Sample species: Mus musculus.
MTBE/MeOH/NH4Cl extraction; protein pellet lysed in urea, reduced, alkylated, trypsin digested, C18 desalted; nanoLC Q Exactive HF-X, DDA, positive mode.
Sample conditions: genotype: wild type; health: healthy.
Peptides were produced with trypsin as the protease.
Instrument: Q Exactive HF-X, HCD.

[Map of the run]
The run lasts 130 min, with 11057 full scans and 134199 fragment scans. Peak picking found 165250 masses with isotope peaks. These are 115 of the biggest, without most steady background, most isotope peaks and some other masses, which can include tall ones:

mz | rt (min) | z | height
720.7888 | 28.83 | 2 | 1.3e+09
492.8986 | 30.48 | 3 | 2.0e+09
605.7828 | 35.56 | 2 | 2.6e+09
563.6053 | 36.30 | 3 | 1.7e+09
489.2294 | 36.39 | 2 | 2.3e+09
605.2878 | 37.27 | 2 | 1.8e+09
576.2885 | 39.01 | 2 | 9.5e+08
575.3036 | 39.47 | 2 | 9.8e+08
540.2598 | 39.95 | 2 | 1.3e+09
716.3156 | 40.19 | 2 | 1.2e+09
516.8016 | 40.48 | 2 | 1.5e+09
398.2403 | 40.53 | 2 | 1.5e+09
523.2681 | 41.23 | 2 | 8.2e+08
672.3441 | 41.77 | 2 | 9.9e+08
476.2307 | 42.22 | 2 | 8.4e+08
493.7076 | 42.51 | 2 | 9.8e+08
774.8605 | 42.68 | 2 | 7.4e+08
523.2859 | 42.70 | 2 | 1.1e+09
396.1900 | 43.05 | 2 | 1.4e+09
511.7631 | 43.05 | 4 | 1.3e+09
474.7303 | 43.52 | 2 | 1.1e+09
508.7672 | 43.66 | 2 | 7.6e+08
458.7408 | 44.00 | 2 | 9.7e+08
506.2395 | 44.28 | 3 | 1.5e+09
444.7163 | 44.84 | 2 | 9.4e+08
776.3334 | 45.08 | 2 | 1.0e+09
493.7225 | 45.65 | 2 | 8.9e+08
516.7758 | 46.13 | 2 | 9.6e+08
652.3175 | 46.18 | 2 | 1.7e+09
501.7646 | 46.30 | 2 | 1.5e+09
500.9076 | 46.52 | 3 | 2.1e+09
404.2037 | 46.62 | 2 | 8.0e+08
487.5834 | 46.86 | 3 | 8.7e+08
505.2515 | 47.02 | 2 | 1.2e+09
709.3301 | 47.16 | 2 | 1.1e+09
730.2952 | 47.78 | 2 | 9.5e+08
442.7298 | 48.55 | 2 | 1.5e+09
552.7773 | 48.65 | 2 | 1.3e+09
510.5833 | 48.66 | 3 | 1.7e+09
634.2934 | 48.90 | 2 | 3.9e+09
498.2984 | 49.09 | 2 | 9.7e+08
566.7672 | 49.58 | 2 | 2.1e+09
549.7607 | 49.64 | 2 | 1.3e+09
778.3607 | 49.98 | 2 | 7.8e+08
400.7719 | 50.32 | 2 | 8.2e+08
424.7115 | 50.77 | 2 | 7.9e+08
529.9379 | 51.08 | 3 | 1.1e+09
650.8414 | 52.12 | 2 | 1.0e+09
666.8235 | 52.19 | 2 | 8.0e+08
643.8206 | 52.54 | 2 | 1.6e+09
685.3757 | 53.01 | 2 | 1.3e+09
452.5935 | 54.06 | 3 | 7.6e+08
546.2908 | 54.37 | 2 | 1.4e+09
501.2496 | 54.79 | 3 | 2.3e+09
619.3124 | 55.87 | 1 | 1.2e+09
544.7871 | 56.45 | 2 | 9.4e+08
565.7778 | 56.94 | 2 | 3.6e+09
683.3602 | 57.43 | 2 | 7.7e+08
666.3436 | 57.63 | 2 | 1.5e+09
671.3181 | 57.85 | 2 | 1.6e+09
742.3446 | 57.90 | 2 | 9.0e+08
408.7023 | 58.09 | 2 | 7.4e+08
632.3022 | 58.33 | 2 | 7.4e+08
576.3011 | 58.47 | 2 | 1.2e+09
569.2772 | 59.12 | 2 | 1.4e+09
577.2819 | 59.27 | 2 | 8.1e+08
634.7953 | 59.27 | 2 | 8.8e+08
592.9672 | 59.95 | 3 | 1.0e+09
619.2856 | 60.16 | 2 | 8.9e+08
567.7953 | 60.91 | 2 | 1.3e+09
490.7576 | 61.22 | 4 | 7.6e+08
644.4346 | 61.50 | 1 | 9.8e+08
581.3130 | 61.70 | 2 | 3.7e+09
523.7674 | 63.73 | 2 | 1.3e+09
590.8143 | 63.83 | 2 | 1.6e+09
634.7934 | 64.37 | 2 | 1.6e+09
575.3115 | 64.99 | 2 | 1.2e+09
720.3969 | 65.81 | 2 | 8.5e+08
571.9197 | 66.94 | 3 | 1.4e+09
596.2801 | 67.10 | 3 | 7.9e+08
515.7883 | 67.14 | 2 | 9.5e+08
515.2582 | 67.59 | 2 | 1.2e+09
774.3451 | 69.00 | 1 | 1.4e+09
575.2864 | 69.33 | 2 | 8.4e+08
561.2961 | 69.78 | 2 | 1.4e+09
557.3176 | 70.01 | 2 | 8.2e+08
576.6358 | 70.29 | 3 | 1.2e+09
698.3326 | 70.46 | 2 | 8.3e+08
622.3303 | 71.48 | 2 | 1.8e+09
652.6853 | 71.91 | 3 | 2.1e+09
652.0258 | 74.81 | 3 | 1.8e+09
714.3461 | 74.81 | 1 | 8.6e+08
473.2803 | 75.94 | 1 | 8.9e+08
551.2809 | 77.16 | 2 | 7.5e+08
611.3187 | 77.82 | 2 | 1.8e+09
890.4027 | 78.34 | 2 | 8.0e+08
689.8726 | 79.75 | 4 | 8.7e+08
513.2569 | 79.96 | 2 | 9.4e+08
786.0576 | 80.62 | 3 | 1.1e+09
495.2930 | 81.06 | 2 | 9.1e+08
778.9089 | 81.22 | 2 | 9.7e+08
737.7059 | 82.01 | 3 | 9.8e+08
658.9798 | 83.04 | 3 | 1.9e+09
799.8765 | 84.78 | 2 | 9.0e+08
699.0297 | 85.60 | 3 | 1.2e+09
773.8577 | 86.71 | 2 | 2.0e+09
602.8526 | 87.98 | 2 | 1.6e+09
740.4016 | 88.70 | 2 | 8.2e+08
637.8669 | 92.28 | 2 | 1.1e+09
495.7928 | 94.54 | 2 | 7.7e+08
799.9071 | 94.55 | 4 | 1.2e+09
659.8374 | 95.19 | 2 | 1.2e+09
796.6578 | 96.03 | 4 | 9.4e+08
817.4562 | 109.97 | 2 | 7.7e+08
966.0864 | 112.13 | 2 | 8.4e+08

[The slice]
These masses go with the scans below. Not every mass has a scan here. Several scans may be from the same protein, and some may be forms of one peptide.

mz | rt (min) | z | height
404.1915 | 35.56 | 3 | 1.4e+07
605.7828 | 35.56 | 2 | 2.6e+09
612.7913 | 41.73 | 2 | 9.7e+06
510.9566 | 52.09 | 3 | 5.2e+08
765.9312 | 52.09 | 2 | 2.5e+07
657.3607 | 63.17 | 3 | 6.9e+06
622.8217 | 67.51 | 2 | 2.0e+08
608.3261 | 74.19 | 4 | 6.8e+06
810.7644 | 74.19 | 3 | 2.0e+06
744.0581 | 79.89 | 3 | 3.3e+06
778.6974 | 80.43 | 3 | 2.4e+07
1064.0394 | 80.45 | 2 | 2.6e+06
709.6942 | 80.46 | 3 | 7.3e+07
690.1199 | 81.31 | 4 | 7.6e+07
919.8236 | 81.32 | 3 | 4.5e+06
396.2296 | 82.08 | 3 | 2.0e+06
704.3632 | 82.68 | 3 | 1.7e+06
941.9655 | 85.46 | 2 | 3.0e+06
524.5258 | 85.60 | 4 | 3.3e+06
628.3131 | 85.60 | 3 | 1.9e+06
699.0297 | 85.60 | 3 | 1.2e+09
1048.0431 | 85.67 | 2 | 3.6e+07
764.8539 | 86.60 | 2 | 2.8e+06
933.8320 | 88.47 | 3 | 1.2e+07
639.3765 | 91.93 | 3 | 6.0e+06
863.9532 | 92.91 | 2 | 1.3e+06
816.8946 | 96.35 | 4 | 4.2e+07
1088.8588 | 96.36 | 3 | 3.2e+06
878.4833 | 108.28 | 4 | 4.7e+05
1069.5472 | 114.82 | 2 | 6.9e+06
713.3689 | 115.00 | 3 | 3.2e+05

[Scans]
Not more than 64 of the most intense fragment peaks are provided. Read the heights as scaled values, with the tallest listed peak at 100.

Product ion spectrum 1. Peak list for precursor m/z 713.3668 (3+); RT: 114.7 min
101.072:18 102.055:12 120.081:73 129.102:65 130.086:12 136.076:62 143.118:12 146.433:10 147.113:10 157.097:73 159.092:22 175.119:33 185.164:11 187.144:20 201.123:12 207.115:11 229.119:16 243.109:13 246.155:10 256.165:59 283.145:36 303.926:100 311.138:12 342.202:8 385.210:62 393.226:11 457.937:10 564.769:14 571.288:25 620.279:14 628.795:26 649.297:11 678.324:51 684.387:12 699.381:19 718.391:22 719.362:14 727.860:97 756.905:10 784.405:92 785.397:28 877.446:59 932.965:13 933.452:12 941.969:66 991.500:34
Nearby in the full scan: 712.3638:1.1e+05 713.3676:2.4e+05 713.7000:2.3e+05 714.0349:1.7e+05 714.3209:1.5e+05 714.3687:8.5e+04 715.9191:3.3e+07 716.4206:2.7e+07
Ranked matches:
  [Carbamyl]-LVEWIVVQC[Carbamidomethyl]GPDVGRPDR [0.85]
Peak assignments:
  101.072 imm Q
  102.055 imm E
  129.102 a(1)
  157.097 b(1)
  159.092 imm W
  175.119 y(1)
  201.123 int(VE-CO)
  229.119 int(VE)
  256.165 b(2)
  385.210 b(3)
  564.769 y(10)++
  571.288 b(4)
  620.279 y(11)-NH3++
  628.795 y(11)++
  678.324 y(12)++
  699.381 y(6)
  727.860 y(13)++
  784.405 y(14)++
  877.446 y(15)++
  932.965 y(16)-H2O++
  933.452 y(16)-NH3++
  941.969 y(16)++
  991.500 y(17)++

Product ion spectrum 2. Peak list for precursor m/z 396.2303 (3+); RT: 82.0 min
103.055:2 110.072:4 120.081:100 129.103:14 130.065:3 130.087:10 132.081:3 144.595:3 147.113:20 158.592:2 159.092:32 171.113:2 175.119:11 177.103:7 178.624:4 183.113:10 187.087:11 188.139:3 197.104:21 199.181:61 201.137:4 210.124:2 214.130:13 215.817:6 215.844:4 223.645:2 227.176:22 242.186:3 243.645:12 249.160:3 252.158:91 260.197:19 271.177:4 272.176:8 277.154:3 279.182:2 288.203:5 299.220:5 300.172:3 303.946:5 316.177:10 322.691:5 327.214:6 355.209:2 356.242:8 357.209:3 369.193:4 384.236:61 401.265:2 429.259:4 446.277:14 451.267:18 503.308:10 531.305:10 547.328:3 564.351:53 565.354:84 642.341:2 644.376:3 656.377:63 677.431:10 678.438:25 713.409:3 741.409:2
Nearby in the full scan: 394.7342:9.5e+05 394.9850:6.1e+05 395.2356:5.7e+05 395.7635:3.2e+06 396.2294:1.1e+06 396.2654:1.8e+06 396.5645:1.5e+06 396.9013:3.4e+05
Ranked matches:
  GRLGFQ[Ammonia-loss]VWLK [0.75]
Peak assignments:
  120.081 imm F
  129.103 y(1)-H2O
  130.087 y(1)-NH3
  147.113 y(1)
  159.092 imm W
  171.113 int(LG)
  197.104 b(2)-NH3
  214.130 b(2)
  223.645 y(3)++
  242.186 y(2)-H2O
  260.197 y(2)
  272.176 int(WL-CO)
  299.220 a(3)
  300.172 int(WL)
  327.214 b(3)
  356.242 a(4)
  384.236 b(4)
  446.277 y(3)
  503.308 a(5)
  531.305 b(5)
  642.341 b(6)
  656.377 y(5)
  713.409 a(7)
  741.409 b(7)

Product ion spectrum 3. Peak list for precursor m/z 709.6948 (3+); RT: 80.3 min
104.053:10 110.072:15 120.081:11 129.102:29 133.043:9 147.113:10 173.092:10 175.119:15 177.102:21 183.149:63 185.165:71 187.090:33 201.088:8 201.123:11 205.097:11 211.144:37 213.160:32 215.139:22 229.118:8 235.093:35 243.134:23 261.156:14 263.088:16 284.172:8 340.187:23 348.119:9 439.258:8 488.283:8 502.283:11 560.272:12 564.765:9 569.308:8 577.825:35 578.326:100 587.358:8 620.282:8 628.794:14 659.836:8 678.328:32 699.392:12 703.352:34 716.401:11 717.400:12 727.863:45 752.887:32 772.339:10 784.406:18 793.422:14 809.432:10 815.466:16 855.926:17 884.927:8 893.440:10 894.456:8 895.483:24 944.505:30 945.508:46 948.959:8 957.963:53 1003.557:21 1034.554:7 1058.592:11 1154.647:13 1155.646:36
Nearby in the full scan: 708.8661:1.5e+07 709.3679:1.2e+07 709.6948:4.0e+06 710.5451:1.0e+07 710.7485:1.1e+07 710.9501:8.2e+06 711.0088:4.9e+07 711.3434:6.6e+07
Relative to scan 1, this peptide measures about 11.02 Da lighter. Shared peaks include that scan's y(1), y(6), y(10)++, y(11)++, y(12)++, y(13)++ and y(14)++. Shifted by that mass: scan 1's b(4) to 560.272.
Ranked matches:
  LVEW[Dioxidation]IVVQC[Carbamidomethyl]GPDVGRPDR [0.90]
Peak assignments:
  133.043 imm C(cam)
  175.119 y(1)
  185.165 a(2)
  213.160 b(2)
  560.272 b(4)
  564.765 y(10)++
  620.282 y(11)-NH3++
  628.794 y(11)++
  678.328 y(12)++
  699.392 y(6)
  727.863 y(13)++
  784.406 y(14)++
  884.927 y(15)-NH3++
  893.440 y(15)++
  948.959 y(16)-H2O++
  957.963 y(16)++

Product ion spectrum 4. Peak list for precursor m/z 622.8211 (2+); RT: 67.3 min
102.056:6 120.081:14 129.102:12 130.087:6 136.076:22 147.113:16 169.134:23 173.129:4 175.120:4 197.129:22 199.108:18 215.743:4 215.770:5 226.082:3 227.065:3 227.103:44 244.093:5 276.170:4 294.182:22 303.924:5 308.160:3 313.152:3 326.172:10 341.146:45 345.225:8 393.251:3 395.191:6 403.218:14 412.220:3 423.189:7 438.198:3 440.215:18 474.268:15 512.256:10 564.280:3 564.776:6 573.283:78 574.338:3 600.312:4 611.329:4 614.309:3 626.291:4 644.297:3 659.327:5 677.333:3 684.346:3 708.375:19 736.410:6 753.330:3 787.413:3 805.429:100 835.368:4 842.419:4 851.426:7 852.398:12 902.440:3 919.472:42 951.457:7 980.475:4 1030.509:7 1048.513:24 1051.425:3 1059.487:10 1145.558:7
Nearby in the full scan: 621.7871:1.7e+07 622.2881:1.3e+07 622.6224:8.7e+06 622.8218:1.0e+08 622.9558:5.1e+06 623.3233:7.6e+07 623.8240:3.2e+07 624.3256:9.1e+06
Ranked matches:
  VPENPPSMVFK [0.99]
Peak assignments:
  102.056 imm E
  120.081 imm F
  129.102 y(1)-H2O
  130.087 y(1)-NH3
  147.113 y(1)
  169.134 a(2)
  197.129 b(2)
  199.108 int(PE-CO)
  226.082 int(EN-H2O)
  227.103 int(PE)
  244.093 int(EN)
  276.170 y(2)-H2O
  294.182 y(2)
  308.160 b(3)-H2O
  326.172 b(3)
  341.146 int(PEN)
  393.251 y(3)
  403.218 y(7)++
  412.220 a(4)
  423.189 b(4)-NH3
  438.198 int(PENP)
  440.215 b(4)
  512.256 int(PPSMV)
  564.280 y(10)-H2O++
  564.776 y(10)-NH3++
  573.283 y(10)++
  611.329 y(5)
  614.309 precursor-NH3++
  659.327 int(PPSMVF)
  708.375 y(6)
  787.413 y(7)-H2O
  805.429 y(7)
  835.368 b(8)-NH3
  852.398 b(8)
  902.440 y(8)-NH3
  919.472 y(8)
  951.457 b(9)
  1030.509 y(9)-H2O
  1048.513 y(9)
  1145.558 y(10)

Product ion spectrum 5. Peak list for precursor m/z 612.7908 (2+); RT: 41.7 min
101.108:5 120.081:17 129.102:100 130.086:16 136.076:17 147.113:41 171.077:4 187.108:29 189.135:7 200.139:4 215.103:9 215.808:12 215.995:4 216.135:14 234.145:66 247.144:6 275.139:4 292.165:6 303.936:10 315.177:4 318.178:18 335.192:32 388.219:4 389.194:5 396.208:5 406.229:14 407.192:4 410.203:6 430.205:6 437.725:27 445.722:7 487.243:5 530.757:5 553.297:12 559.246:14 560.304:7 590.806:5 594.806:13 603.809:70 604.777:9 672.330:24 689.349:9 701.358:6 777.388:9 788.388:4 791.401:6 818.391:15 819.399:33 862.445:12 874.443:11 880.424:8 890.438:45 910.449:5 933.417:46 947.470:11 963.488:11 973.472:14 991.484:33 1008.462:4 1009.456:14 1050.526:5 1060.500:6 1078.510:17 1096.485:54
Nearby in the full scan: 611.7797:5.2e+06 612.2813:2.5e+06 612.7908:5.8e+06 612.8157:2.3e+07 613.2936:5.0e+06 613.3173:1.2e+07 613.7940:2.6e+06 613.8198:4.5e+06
Ranked matches:
  KYDEELEER[Methyl] [0.75]
  KYDEELEE[Methyl]R [0.15]
The peaks do not settle the modification site.
Peak assignments (best match):
  101.108 a(1)
  136.076 imm Y
  189.135 y(1)
  275.139 b(2)-NH3
  292.165 b(2)
  318.178 y(2)
  407.192 b(3)
  560.304 y(4)
  689.349 y(5)
  818.391 y(6)
  933.417 y(7)
  1096.485 y(8)

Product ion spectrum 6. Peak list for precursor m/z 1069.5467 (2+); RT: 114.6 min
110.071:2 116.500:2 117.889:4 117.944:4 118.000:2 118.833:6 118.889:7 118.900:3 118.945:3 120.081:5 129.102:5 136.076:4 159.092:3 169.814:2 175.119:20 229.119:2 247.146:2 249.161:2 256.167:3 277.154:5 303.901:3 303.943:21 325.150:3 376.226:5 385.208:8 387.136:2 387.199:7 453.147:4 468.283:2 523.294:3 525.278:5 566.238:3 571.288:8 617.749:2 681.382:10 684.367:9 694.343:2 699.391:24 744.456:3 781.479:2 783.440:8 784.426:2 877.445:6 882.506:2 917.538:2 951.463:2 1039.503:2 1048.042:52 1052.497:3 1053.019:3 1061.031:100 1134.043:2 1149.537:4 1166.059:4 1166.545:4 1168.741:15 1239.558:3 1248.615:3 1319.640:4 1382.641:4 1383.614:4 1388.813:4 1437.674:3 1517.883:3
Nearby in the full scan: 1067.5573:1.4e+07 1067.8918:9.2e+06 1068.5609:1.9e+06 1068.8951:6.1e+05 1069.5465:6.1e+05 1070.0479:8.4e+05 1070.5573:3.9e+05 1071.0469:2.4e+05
Same neutral mass as scan 1, at another charge and at about the same time. Recurring here: that scan's b(2), b(3), b(4), y(1), y(6) and y(15)++.
Ranked matches:
  [Carbamyl]-LVEWIVVQC[Carbamidomethyl]GPDVGRPDR [0.90]
Peak assignments:
  129.102 a(1)
  159.092 imm W
  175.119 y(1)
  229.119 int(VE)
  256.167 b(2)
  385.208 b(3)
  387.199 y(3)
  525.278 int(PDVGR)
  571.288 b(4)
  681.382 y(6)-H2O
  684.367 b(5)
  699.391 y(6)
  783.440 b(6)
  877.445 y(15)++
  882.506 b(7)
  951.463 y(9)-NH3
  1061.031 precursor-NH3++
  1239.558 y(11)-NH3

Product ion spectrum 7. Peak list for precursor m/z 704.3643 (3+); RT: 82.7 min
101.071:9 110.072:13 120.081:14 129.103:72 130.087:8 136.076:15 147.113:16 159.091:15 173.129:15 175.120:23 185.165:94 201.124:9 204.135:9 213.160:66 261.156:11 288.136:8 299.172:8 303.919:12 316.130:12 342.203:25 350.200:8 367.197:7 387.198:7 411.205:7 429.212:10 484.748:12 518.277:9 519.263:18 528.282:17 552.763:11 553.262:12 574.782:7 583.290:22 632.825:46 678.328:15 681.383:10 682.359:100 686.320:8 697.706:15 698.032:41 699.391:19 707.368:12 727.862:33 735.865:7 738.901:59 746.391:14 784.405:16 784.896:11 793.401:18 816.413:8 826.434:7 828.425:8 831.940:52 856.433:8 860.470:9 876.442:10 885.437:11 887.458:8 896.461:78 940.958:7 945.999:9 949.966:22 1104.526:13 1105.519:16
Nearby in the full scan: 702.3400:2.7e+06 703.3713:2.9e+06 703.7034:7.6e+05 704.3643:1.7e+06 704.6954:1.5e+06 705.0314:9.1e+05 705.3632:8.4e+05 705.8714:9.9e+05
Compared with scan 3, this peptide measures about 15.99 Da lighter. Recurring here: that scan's b(2), y(1), y(6), y(12)++, y(13)++ and y(14)++. Shifted by that mass, divided by the ion's charge: that scan's y(15)++ to 885.437, y(16)++ to 949.966.
Ranked matches:
  LVEW[Oxidation]IVVQC[Carbamidomethyl]GPDVGRPDR [0.75]
Peak assignments:
  101.071 imm Q
  159.091 imm W
  175.120 y(1)
  185.165 a(2)
  213.160 b(2)
  342.203 b(3)
  350.200 y(6)++
  387.198 y(3)
  484.748 y(9)++
  583.290 y(5)-NH3
  678.328 y(12)++
  681.383 y(6)-H2O
  682.359 y(6)-NH3
  699.391 y(6)
  727.862 y(13)++
  784.405 y(14)++
  876.442 y(15)-H2O++
  885.437 y(15)++
  940.958 y(16)-H2O++
  949.966 y(16)++

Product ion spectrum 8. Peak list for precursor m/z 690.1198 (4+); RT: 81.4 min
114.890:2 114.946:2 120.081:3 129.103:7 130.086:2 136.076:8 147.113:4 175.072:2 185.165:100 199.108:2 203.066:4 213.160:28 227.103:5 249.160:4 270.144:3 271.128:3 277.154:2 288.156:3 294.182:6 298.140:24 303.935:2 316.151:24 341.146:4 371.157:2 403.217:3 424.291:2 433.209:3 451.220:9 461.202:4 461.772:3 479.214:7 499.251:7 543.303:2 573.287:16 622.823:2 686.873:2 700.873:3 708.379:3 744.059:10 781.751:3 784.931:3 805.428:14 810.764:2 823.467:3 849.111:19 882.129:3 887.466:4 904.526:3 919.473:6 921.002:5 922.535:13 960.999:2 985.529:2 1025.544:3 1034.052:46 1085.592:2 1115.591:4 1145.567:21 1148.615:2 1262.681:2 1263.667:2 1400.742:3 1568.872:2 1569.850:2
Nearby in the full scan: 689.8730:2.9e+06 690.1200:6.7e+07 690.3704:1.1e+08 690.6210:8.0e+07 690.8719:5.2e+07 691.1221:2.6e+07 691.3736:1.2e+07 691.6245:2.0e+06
Against scan 4, the neutral mass is about 1512.82 Da heavier. Recurring here: that scan's y(1), y(2), y(6), y(7), y(7)++, y(8), y(10) and y(10)++.
Ranked matches:
  LVN[Deamidated]SLYPEGSKPVKVPENPPSMVFK [0.90]
  LVNSLYPEGSKPVKVPENPPSMVFK at M+1 [0.05]
Either deamidation, or the instrument picked a heavier isotope.
Peak assignments (best match):
  120.081 imm F
  129.103 y(1)-H2O
  130.086 y(1)-NH3
  136.076 imm Y
  147.113 y(1)
  175.072 int(N[Deamidated]S-CO)
  185.165 a(2)
  199.108 int(PE-CO)
  203.066 int(N[Deamidated]S)
  213.160 b(2)
  227.103 int(PE)
  277.154 y(2)-NH3
  294.182 y(2)
  298.140 int(N[Deamidated]SL-H2O)
  316.151 int(N[Deamidated]SL)
  341.146 int(PEN)
  371.157 int(PEGS)
  403.217 y(7)++
  424.291 int(PVKV)
  479.214 int(N[Deamidated]SLY)
  499.251 int(PEGSK)
  573.287 y(10)++
  622.823 y(11)++
  686.873 y(12)++
  708.379 y(6)
  744.059 y(20)+++
  781.751 y(21)+++
  784.931 y(14)++
  805.428 y(7)
  810.764 y(22)+++
  849.111 y(23)+++
  882.129 y(24)+++
  919.473 y(8)
  921.002 y(17)++
  985.529 y(18)++
  1025.544 b(19)++
  1034.052 y(19)++
  1115.591 y(20)++
  1145.567 y(10)

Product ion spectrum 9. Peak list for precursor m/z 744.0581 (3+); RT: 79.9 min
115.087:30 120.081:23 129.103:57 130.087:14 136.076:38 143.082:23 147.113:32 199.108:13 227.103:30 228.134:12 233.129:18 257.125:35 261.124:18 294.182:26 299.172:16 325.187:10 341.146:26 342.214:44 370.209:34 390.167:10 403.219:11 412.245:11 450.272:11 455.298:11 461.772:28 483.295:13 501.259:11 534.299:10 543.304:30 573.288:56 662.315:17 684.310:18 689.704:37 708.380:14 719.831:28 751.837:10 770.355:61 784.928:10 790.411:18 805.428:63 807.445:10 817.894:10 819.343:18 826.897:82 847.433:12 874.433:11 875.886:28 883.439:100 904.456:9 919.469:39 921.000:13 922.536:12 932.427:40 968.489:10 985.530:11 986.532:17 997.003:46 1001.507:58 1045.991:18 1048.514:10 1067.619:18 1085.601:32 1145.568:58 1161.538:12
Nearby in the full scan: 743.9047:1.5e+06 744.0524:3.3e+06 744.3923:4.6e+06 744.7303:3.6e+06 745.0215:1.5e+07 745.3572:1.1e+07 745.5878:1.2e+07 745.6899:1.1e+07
Against scan 4, this peptide measures about 985.52 Da heavier. The peaks in common include that scan's y(2), y(6), y(7), y(7)++, y(8), y(9), y(10) and y(10)++.
Ranked matches:
  YPEGSKPVKVPENPPSMVFK [0.99]
Peak assignments:
  120.081 imm F
  129.103 y(1)-H2O
  130.087 y(1)-NH3
  136.076 imm Y
  147.113 y(1)
  233.129 a(2)
  261.124 b(2)
  294.182 y(2)
  341.146 int(PEN)
  370.209 int(GSKP)
  390.167 b(3)
  403.219 y(7)++
  534.299 b(10)-H2O++
  543.304 b(10)++
  573.288 y(10)++
  662.315 b(6)
  689.704 y(19)+++
  708.380 y(6)
  784.928 y(14)++
  805.428 y(7)
  919.469 y(8)
  921.000 y(17)++
  985.530 y(18)++
  986.532 b(9)
  1048.514 y(9)
  1085.601 b(10)
  1145.568 y(10)

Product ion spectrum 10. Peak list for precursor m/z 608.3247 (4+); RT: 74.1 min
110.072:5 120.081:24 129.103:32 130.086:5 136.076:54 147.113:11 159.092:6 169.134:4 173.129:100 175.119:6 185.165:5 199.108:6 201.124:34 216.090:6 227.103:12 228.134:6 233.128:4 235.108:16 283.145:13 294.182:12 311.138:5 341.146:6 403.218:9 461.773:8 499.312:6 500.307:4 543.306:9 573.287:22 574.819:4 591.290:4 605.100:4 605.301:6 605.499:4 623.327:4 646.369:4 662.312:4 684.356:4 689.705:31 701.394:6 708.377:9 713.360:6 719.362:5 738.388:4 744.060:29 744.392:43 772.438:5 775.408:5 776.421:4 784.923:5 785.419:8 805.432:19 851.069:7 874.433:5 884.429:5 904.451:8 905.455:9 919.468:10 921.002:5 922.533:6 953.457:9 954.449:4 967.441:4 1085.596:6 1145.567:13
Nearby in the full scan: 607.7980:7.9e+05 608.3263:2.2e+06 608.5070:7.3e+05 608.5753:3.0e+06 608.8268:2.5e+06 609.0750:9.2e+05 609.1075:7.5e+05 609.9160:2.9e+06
Compared with scan 9, the neutral mass is about 200.12 Da heavier. Shared peaks include that scan's y(7), y(7)++, y(8), y(10), y(10)++, y(14)++, y(17)++ and y(19)+++.
Ranked matches:
  SLYPEGSKPVKVPENPPSMVFK [0.90]
Peak assignments:
  120.081 imm F
  129.103 y(1)-H2O
  130.086 y(1)-NH3
  136.076 imm Y
  147.113 y(1)
  173.129 a(2)
  199.108 int(PE-CO)
  201.124 b(2)
  227.103 int(PE)
  294.182 y(2)
  341.146 int(PEN)
  403.218 y(7)++
  573.287 y(10)++
  689.705 y(19)+++
  708.377 y(6)
  744.060 y(20)+++
  744.392 y(20)+++ 13C
  776.421 y(14)-NH3++
  784.923 y(14)++
  785.419 y(14)++ 13C
  805.432 y(7)
  919.468 y(8)
  921.002 y(17)++
  1145.567 y(10)

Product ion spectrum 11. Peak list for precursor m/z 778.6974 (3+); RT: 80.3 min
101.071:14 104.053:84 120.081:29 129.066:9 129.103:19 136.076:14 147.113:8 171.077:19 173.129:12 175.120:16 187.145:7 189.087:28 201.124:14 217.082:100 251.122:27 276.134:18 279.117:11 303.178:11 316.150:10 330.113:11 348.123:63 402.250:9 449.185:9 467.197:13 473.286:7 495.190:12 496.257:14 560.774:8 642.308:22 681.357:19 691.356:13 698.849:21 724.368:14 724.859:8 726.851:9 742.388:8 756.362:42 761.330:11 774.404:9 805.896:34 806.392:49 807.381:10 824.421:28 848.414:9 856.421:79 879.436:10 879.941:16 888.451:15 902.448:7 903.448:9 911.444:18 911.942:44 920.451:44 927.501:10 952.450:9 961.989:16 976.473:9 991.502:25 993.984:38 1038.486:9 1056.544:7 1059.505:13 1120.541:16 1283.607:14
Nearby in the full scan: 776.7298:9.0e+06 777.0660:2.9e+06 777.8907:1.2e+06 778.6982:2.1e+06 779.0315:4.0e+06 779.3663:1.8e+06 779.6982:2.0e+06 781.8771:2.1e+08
Ranked matches:
  TDMFQTVDLYEGKDM[Oxidation]AAVQR [0.99]
Peak assignments:
  101.071 imm Q
  104.053 imm M
  120.081 imm F
  136.076 imm Y
  173.129 int(TV-CO)
  175.120 y(1)
  189.087 a(2)
  201.124 int(TV)
  217.082 b(2)
  251.122 int(MF-CO)
  276.134 int(FQ)
  279.117 int(MF)
  303.178 y(2)
  316.150 int(TVD)
  330.113 b(3)-H2O
  348.123 b(3)
  402.250 y(3)
  467.197 a(4)
  473.286 y(4)
  495.190 b(4)
  496.257 y(9)++
  560.774 y(10)++
  642.308 y(11)++
  691.356 y(6)
  698.849 y(12)++
  724.368 y(13)-CH4SO++
  742.388 y(7)-CH4SO
  756.362 y(13)++
  805.896 y(14)++
  806.392 y(14)++ 13C
  824.421 y(15)-CH4SO++
  856.421 y(15)++
  888.451 y(16)-CH4SO++
  911.444 y(16)-H2O++
  911.942 y(16)-NH3++
  920.451 y(16)++
  927.501 y(9)-CH4SO
  961.989 y(17)-CH4SO++
  991.502 y(9)
  993.984 y(17)++
  1056.544 y(10)-CH4SO
  1059.505 y(18)++
  1120.541 y(10)
  1283.607 y(11)

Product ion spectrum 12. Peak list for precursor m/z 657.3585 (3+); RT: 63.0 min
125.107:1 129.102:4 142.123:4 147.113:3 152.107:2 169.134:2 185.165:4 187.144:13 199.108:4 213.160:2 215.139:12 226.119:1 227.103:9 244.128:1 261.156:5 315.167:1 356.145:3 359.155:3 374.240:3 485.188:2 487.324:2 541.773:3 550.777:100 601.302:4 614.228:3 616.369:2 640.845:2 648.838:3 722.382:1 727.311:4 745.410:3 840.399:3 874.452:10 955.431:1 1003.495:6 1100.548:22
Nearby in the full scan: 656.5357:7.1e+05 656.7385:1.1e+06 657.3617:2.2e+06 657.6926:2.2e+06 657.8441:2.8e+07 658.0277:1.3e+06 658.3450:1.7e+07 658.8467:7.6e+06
Ranked matches:
  LVNSLYPEGSKPVKVPEN [0.60]
Peak assignments:
  185.165 a(2)
  213.160 b(2)
  359.155 y(3)
  640.845 y(12)++
  722.382 y(13)++

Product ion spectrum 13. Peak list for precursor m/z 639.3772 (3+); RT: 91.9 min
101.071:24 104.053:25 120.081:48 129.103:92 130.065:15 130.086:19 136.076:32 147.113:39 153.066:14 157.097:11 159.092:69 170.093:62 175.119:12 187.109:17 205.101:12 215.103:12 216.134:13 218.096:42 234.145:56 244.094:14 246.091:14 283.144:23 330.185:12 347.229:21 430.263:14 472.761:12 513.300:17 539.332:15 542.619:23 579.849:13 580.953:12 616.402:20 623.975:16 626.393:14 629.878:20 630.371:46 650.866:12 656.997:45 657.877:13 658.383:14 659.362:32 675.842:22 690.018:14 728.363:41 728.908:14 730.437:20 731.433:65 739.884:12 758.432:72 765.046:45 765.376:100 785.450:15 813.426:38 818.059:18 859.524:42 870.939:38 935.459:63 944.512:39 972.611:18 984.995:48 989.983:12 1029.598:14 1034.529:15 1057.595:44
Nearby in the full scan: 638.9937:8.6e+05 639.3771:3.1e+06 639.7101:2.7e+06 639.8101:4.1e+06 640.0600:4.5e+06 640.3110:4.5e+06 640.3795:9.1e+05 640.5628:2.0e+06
Ranked matches:
  GRLGFQVWLKN[Deamidated]GVILSK [0.99]
Peak assignments:
  101.071 imm Q
  120.081 imm F
  129.103 y(1)-H2O
  130.086 y(1)-NH3
  147.113 y(1)
  159.092 imm W
  216.134 y(2)-H2O
  234.145 y(2)
  330.185 b(6)++
  347.229 y(3)
  430.263 y(8)++
  472.761 b(8)++
  579.849 y(10)++
  616.402 y(6)
  650.866 b(11)++
  659.362 b(6)
  728.908 b(13)++
  730.437 a(7)
  731.433 y(7)
  758.432 b(7)
  785.450 b(14)++
  859.524 y(8)
  944.512 b(8)
  972.611 y(9)
  1029.598 a(9)
  1057.595 b(9)

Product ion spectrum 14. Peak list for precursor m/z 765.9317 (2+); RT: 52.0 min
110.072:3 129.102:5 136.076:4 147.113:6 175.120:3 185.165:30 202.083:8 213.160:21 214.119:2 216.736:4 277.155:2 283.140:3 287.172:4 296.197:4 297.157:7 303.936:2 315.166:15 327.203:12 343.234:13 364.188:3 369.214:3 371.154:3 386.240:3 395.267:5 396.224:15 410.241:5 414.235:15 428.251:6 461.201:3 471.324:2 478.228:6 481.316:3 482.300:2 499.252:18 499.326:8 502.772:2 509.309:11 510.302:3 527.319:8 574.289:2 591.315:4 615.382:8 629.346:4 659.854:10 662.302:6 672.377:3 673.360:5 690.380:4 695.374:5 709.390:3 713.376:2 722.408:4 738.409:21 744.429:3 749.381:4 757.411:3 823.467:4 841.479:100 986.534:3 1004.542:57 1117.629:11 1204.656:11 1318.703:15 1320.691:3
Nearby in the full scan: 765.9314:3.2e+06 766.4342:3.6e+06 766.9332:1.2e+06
Ranked matches:
  LVNSLYPEGSKPVK [0.99]
Peak assignments:
  129.102 y(1)-H2O
  136.076 imm Y
  147.113 y(1)
  185.165 a(2)
  202.083 int(NS)
  213.160 b(2)
  214.119 int(VN)
  277.155 int(LY)
  297.157 int(NSL-H2O)
  315.166 int(NSL)
  327.203 b(3)
  343.234 y(3)
  364.188 int(SLY)
  371.154 int(PEGS)
  386.240 a(4)
  396.224 b(4)-H2O
  414.235 b(4)
  478.228 int(NSLY)
  499.252 int(PEGSK)
  499.326 a(5)
  502.772 y(9)++
  509.309 b(5)-H2O
  527.319 b(5)
  615.382 y(6)
  659.854 y(12)++
  672.377 b(6)-H2O
  673.360 b(6)-NH3
  690.380 b(6)
  709.390 y(13)++
  744.429 y(7)
  757.411 precursor-NH3++
  823.467 y(8)-H2O
  841.479 y(8)
  986.534 y(9)-H2O
  1004.542 y(9)
  1117.629 y(10)
  1204.656 y(11)
  1318.703 y(12)

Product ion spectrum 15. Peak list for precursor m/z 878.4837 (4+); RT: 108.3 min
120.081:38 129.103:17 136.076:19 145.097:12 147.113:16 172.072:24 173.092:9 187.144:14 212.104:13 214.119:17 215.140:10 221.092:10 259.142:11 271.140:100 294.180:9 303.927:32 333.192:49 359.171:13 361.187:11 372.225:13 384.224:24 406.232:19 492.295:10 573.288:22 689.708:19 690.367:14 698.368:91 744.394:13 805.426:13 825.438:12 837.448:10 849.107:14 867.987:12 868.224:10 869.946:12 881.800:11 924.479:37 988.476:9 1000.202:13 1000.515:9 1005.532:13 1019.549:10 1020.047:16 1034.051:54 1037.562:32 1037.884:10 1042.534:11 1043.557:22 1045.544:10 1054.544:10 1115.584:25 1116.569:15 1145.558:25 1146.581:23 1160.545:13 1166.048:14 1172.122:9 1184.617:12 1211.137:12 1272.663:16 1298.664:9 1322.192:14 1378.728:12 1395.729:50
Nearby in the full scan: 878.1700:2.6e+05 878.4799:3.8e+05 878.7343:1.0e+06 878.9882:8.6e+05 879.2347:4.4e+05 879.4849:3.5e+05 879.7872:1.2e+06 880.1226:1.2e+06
Ranked matches:
  NGVILSK[Carbamyl]LVNSLYPEGSKPVKVPENPPSMVFK [0.40]
Peak assignments:
  120.081 imm F
  129.103 y(1)-H2O
  136.076 imm Y
  147.113 y(1)
  172.072 b(2)
  271.140 b(3)
  294.180 y(2)
  372.225 int(LSK[Carbamyl])
  384.224 b(4)
  573.288 y(10)++
  689.708 y(19)+++
  690.367 y(6)-H2O
  805.426 y(7)
  881.800 y(24)+++
  1005.532 y(27)+++
  1034.051 y(19)++
  1115.584 y(20)++
  1145.558 y(10)
  1172.122 y(21)++
  1272.663 y(23)++
  1322.192 y(24)++
  1378.728 y(25)++

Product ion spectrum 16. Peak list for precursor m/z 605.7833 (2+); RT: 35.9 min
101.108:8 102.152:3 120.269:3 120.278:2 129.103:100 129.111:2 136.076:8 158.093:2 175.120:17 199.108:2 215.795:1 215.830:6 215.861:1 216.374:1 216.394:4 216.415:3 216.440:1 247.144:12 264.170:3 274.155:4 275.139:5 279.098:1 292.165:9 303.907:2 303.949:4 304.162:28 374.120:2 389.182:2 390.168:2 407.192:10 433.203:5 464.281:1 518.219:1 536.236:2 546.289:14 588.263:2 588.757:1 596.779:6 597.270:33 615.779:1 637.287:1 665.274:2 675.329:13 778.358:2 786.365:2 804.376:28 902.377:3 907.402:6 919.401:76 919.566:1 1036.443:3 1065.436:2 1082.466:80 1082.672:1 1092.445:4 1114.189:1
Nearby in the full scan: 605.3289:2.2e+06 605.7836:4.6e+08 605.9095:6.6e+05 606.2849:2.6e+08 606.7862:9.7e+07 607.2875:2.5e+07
Ranked matches:
  KYDEELEER [0.99]
Peak assignments:
  101.108 a(1)
  136.076 imm Y
  158.093 y(1)-NH3
  175.120 y(1)
  264.170 a(2)
  274.155 b(2)-H2O
  275.139 b(2)-NH3
  279.098 int(YD)
  292.165 b(2)
  304.162 y(2)
  374.120 int(DEE)
  389.182 b(3)-H2O
  390.168 b(3)-NH3
  407.192 b(3)
  433.203 y(3)
  518.219 b(4)-H2O
  536.236 b(4)
  546.289 y(4)
  596.779 precursor-H2O++
  597.270 precursor-NH3++
  637.287 a(5)
  665.274 b(5)
  675.329 y(5)
  778.358 b(6)
  786.365 y(6)-H2O
  804.376 y(6)
  902.377 y(7)-NH3
  907.402 b(7)
  919.401 y(7)
  1036.443 b(8)
  1065.436 y(8)-NH3
  1082.466 y(8)

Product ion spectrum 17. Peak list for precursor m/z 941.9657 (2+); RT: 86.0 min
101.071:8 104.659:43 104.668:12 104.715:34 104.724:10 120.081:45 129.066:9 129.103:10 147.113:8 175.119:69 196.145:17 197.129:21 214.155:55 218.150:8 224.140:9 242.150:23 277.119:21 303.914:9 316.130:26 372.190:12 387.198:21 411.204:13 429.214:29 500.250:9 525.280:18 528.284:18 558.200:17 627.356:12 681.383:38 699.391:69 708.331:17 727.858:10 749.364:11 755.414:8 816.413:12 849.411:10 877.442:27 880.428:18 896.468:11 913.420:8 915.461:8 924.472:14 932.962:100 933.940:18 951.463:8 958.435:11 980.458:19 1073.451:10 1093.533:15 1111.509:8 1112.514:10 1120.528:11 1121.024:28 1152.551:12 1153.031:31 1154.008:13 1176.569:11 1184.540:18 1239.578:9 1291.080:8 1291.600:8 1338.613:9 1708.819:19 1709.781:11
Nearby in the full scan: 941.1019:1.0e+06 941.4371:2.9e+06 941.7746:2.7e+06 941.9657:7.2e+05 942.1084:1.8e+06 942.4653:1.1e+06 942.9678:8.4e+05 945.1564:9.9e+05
Compared with scan 3, the neutral mass is about 244.15 Da lighter. Recurring here: scan 3's y(1), y(6) and y(13)++. Moved by the same mass: that scan's b(4) to 316.130 (b(2) here).
Ranked matches:
  EWIVVQC[Carbamidomethyl]GPDVGRPDR [0.99]
Peak assignments:
  101.071 imm Q
  175.119 y(1)
  316.130 b(2)
  387.198 y(3)
  411.204 b(3)-H2O
  429.214 b(3)
  525.280 y(4)-H2O
  528.284 b(4)
  627.356 b(5)
  681.383 y(6)-H2O
  699.391 y(6)
  727.858 y(13)++
  755.414 b(6)
  877.442 y(15)++
  932.962 precursor-H2O++
  951.463 y(9)-NH3
  1111.509 y(10)-NH3
  1112.514 y(10)-NH3 13C
  1184.540 b(10)
  1239.578 y(11)-NH3
  1338.613 y(12)-NH3
  1708.819 b(15)

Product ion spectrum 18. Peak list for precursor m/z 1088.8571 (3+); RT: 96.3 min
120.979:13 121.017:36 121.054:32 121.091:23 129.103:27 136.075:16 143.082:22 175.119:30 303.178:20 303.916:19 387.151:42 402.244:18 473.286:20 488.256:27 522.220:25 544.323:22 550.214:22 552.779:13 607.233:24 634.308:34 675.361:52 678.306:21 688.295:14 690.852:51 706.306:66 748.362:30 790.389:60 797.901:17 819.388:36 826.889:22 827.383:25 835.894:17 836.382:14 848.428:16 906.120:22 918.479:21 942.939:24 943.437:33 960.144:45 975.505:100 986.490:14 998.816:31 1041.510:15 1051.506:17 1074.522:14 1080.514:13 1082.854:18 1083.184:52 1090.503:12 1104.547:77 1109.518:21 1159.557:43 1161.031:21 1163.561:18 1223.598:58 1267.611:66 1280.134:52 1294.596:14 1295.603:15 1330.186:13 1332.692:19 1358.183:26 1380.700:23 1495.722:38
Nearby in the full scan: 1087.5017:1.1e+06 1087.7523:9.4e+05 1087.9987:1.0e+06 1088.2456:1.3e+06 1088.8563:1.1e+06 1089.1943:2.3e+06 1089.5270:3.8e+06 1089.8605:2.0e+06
Relative to scan 11, the neutral mass is about 930.48 Da heavier. The peaks in common include scan 11's y(1), y(2), y(3) and y(4).
Ranked matches:
  AAEDYGVIKTDMFQTVDLYEGKDMAAVQR [0.99]
Peak assignments:
  136.075 imm Y
  143.082 b(2)
  175.119 y(1)
  303.178 y(2)
  387.151 b(4)
  402.244 y(3)
  473.286 y(4)
  488.256 y(9)++
  522.220 a(5)
  544.323 y(5)
  550.214 b(5)
  552.779 y(10)++
  607.233 b(6)
  634.308 y(11)++
  675.361 y(6)
  678.306 a(7)
  688.295 b(7)-H2O
  690.852 y(12)++
  706.306 b(7)
  748.362 y(13)++
  790.389 y(7)
  797.901 y(14)++
  819.388 b(8)
  826.889 b(15)-H2O++
  827.383 b(15)-NH3++
  835.894 b(15)++
  848.428 y(15)++
  918.479 y(8)
  942.939 b(17)++
  943.437 b(17)++ 13C
  975.505 y(9)
  1051.506 y(18)++
  1082.854 precursor-H2O+++
  1083.184 precursor-NH3+++
  1104.547 y(10)
  1159.557 y(20)++
  1163.561 b(11)
  1223.598 y(21)++
  1267.611 y(11)
  1280.134 y(22)++
  1294.596 b(12)
  1295.603 b(23)++
  1358.183 y(24)++
  1380.700 y(12)
  1495.722 y(13)

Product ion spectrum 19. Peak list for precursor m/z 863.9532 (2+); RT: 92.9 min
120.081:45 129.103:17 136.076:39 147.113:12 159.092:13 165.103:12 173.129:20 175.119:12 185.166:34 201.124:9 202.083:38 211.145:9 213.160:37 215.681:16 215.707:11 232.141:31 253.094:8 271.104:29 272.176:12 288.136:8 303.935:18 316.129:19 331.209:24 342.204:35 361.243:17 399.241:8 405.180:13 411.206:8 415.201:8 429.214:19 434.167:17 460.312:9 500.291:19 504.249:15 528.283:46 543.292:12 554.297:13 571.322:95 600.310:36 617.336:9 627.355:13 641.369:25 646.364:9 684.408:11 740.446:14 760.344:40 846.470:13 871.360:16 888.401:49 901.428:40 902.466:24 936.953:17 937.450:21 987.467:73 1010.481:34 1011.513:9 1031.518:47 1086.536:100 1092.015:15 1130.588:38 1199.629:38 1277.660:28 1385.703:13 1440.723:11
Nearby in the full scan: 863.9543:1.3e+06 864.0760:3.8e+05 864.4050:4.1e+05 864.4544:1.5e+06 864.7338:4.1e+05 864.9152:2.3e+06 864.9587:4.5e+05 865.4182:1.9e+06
Ranked matches:
  LVEWIVVQC[Carbamidomethyl]GPDVGR [0.99]
Peak assignments:
  159.092 imm W
  175.119 y(1)
  185.166 a(2)
  213.160 b(2)
  232.141 y(2)
  288.136 int(EW-CO)
  316.129 int(EW)
  331.209 y(3)
  342.204 b(3)
  399.241 int(WIV)
  415.201 int(VEW)
  429.214 y(4)-NH3
  500.291 a(4)
  528.283 b(4)
  543.292 y(5)
  600.310 y(6)
  641.369 b(5)
  760.344 y(7)
  888.401 y(8)
  987.467 y(9)
  1086.536 y(10)
  1199.629 y(11)
  1385.703 y(12)

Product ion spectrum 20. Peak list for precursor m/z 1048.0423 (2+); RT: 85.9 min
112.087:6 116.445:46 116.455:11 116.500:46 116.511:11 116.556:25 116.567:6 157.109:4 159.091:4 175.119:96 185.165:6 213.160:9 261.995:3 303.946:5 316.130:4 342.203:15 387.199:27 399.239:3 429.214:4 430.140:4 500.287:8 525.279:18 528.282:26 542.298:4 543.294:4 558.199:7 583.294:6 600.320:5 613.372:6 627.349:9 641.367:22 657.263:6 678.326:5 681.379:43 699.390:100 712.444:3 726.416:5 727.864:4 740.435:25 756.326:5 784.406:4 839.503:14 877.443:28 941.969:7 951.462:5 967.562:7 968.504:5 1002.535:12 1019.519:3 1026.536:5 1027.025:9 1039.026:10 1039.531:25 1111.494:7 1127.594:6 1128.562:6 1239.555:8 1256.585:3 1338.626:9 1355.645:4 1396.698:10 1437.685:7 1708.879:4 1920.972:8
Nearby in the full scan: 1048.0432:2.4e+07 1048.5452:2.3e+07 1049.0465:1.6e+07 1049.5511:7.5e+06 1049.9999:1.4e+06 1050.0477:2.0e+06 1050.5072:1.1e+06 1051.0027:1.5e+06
Relative to scan 3, this peptide measures about 31.99 Da lighter. Recurring here: that scan's b(2), y(1), y(6), y(12)++, y(13)++ and y(14)++. Moved by the same mass, divided by the ion's charge: that scan's b(4) to 528.282, y(15)++ to 877.443, y(16)++ to 941.969.
Ranked matches:
  LVEWIVVQC[Carbamidomethyl]GPDVGRPDR [0.99]
Peak assignments:
  112.087 imm R-NH3
  157.109 y(1)-H2O
  159.091 imm W
  175.119 y(1)
  185.165 a(2)
  213.160 b(2)
  316.130 int(EW)
  342.203 b(3)
  387.199 y(3)
  399.239 int(WIV)
  429.214 int(EWI)
  430.140 int(C[Carbamidomethyl]GPD)
  500.287 a(4)
  525.279 int(PDVGR)
  528.282 b(4)
  543.294 y(4)
  583.294 y(5)-NH3
  600.320 y(5)
  613.372 a(5)
  641.367 b(5)
  678.326 y(12)++
  681.379 y(6)-H2O
  699.390 y(6)
  712.444 a(6)
  727.864 y(13)++
  740.435 b(6)
  784.406 y(14)++
  839.503 b(7)
  877.443 y(15)++
  941.969 y(16)++
  951.462 y(9)-NH3
  967.562 b(8)
  1039.026 precursor-H2O++
  1039.531 precursor-NH3++
  1111.494 y(10)-NH3
  1127.594 b(9)
  1239.555 y(11)-NH3
  1256.585 y(11)
  1338.626 y(12)-NH3
  1355.645 y(12)
  1396.698 b(12)
  1437.685 y(13)-NH3
  1708.879 b(15)
  1920.972 b(17)

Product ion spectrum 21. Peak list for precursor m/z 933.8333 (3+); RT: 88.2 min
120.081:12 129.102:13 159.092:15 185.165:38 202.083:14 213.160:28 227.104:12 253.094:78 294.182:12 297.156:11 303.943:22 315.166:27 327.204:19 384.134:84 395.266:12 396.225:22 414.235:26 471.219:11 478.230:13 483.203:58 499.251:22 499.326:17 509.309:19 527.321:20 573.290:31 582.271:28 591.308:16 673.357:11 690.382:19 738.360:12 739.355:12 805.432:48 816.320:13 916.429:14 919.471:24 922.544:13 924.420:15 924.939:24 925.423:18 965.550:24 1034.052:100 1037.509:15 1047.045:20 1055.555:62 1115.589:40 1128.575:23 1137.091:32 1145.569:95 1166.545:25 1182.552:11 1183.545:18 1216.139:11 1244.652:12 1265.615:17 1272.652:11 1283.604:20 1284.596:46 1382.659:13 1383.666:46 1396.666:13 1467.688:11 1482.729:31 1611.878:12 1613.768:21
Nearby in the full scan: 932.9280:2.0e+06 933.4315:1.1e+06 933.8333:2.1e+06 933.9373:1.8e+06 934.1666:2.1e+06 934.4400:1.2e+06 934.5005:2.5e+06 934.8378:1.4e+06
Ranked matches:
  LVNSLYPEGSKPVK[Carbamyl]VPENPPSMVFK [0.35]
Peak assignments:
  120.081 imm F
  129.102 y(1)-H2O
  185.165 a(2)
  213.160 b(2)
  294.182 y(2)
  297.156 y(5)-H2O++
  315.166 int(NSL)
  327.204 b(3)
  396.225 b(4)-H2O
  414.235 b(4)
  478.230 int(NSLY)
  499.251 int(PEGSK)
  499.326 a(5)
  509.309 b(5)-H2O
  527.321 b(5)
  573.290 y(10)++
  673.357 b(6)-NH3
  690.382 b(6)
  805.432 y(7)
  919.471 y(8)
  1047.045 y(19)-NH3++
  1055.555 y(19)++
  1128.575 y(20)-NH3++
  1137.091 y(20)++
  1145.569 y(10)
  1244.652 y(11)
  1611.878 y(14)

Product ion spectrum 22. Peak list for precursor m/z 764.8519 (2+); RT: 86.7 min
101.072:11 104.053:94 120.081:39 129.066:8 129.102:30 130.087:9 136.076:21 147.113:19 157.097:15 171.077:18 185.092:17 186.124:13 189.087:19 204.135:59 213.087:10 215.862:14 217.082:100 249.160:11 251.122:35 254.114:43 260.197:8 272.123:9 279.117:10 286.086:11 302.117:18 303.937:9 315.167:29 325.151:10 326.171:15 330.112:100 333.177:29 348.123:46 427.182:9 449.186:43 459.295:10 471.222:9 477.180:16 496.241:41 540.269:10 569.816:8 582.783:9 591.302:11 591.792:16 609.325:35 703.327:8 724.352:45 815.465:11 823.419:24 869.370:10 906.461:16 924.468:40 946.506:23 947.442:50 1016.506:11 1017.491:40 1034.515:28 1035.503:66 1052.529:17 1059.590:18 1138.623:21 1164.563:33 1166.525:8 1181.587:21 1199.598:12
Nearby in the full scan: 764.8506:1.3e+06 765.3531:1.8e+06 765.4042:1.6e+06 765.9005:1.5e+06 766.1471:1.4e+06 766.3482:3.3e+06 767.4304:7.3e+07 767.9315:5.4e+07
Ranked matches: no peptide assigned

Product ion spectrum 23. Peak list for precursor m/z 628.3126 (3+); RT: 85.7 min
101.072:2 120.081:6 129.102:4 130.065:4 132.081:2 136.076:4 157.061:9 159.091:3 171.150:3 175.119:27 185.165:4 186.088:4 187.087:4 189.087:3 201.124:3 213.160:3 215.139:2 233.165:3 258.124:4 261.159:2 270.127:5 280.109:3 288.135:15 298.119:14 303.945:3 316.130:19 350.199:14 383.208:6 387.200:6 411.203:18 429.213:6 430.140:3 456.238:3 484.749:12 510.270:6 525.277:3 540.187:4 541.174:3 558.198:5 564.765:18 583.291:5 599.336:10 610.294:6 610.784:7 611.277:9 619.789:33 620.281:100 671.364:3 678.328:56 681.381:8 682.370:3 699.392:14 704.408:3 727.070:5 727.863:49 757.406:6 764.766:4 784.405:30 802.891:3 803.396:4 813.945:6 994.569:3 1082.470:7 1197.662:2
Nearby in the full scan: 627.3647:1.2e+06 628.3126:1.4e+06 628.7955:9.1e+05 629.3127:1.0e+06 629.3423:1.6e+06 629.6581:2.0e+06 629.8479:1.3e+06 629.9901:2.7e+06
Same neutral mass as scan 17, in a different charge state and at about the same time. The peaks in common include scan 17's b(2), b(3), y(1), y(3), y(6) and y(13)++.
Ranked matches:
  EWIVVQC[Carbamidomethyl]GPDVGRPDR [0.99]
Peak assignments:
  101.072 imm Q
  159.091 imm W
  175.119 y(1)
  185.165 int(IV-CO)
  213.160 int(IV)
  288.135 a(2)
  298.119 b(2)-H2O
  316.130 b(2)
  350.199 y(6)++
  387.200 y(3)
  411.203 b(3)-H2O
  429.213 b(3)
  430.140 int(C[Carbamidomethyl]GPD)
  456.238 y(8)++
  484.749 y(9)++
  510.270 b(4)-H2O
  525.277 int(PDVGR)
  564.765 y(10)++
  583.291 y(5)-NH3
  619.789 y(11)-H2O++
  620.281 y(11)-NH3++
  678.328 y(12)++
  681.381 y(6)-H2O
  682.370 y(6)-NH3
  699.392 y(6)
  727.863 y(13)++
  784.405 y(14)++

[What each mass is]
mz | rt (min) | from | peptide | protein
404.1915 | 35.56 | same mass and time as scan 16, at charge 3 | KYDEELEER | Tagln
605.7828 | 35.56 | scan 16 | KYDEELEER | Tagln
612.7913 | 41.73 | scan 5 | KYDEELEER[Methyl] (site uncertain) | Tagln
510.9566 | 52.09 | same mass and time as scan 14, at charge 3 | LVNSLYPEGSKPVK | Tagln
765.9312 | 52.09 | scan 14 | LVNSLYPEGSKPVK | Tagln
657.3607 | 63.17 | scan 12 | LVNSLYPEGSKPVKVPEN (uncertain) | Tagln, if the peptide is right
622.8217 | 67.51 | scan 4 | VPENPPSMVFK | Tagln
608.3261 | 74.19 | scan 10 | SLYPEGSKPVKVPENPPSMVFK | Tagln
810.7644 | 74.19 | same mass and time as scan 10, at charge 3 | SLYPEGSKPVKVPENPPSMVFK | Tagln
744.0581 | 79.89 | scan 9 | YPEGSKPVKVPENPPSMVFK | Tagln
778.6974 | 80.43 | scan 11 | TDMFQTVDLYEGKDM[Oxidation]AAVQR | Tagln
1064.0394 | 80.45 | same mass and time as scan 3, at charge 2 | LVEW[Dioxidation]IVVQC[Carbamidomethyl]GPDVGRPDR | Tagln
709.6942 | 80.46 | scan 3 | LVEW[Dioxidation]IVVQC[Carbamidomethyl]GPDVGRPDR | Tagln
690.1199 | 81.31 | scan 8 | LVN[Deamidated]SLYPEGSKPVKVPENPPSMVFK | Tagln
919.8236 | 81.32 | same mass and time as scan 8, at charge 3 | LVN[Deamidated]SLYPEGSKPVKVPENPPSMVFK | Tagln
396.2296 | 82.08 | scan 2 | GRLGFQ[Ammonia-loss]VWLK (uncertain) | Tagln, if the peptide is right
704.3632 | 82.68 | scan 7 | LVEW[Oxidation]IVVQC[Carbamidomethyl]GPDVGRPDR (uncertain) | Tagln, if the peptide is right
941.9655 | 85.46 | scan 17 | EWIVVQC[Carbamidomethyl]GPDVGRPDR | Tagln
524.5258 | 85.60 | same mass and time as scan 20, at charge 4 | LVEWIVVQC[Carbamidomethyl]GPDVGRPDR | Tagln
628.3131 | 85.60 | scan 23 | EWIVVQC[Carbamidomethyl]GPDVGRPDR | Tagln
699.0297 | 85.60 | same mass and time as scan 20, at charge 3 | LVEWIVVQC[Carbamidomethyl]GPDVGRPDR | Tagln
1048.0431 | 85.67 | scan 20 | LVEWIVVQC[Carbamidomethyl]GPDVGRPDR | Tagln
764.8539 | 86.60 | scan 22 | not assigned | -
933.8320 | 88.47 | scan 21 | LVNSLYPEGSKPVK[Carbamyl]VPENPPSMVFK (only a guess) | Tagln, if the peptide is right
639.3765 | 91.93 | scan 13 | GRLGFQVWLKN[Deamidated]GVILSK | Tagln
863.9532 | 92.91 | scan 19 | LVEWIVVQC[Carbamidomethyl]GPDVGR | Tagln
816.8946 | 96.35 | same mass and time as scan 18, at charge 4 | AAEDYGVIKTDMFQTVDLYEGKDMAAVQR | Tagln
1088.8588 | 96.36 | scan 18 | AAEDYGVIKTDMFQTVDLYEGKDMAAVQR | Tagln
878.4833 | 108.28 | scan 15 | NGVILSK[Carbamyl]LVNSLYPEGSKPVKVPENPPSMVFK (only a guess) | Tagln, if the peptide is right
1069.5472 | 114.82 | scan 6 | [Carbamyl]-LVEWIVVQC[Carbamidomethyl]GPDVGRPDR | Tagln
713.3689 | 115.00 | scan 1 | [Carbamyl]-LVEWIVVQC[Carbamidomethyl]GPDVGRPDR | Tagln

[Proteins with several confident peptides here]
- Scans 1, 3, 4, 5, 6, 8, 9, 10, 11, 13, 14, 16, 17, 18, 19, 20 and 23: 12 peptides of Transgelin (Tagln, P37804). These scans cover residues 21-89 and 100-128 of its 201 residues. Scans 2, 7, 12, 15 and 21 may belong here too.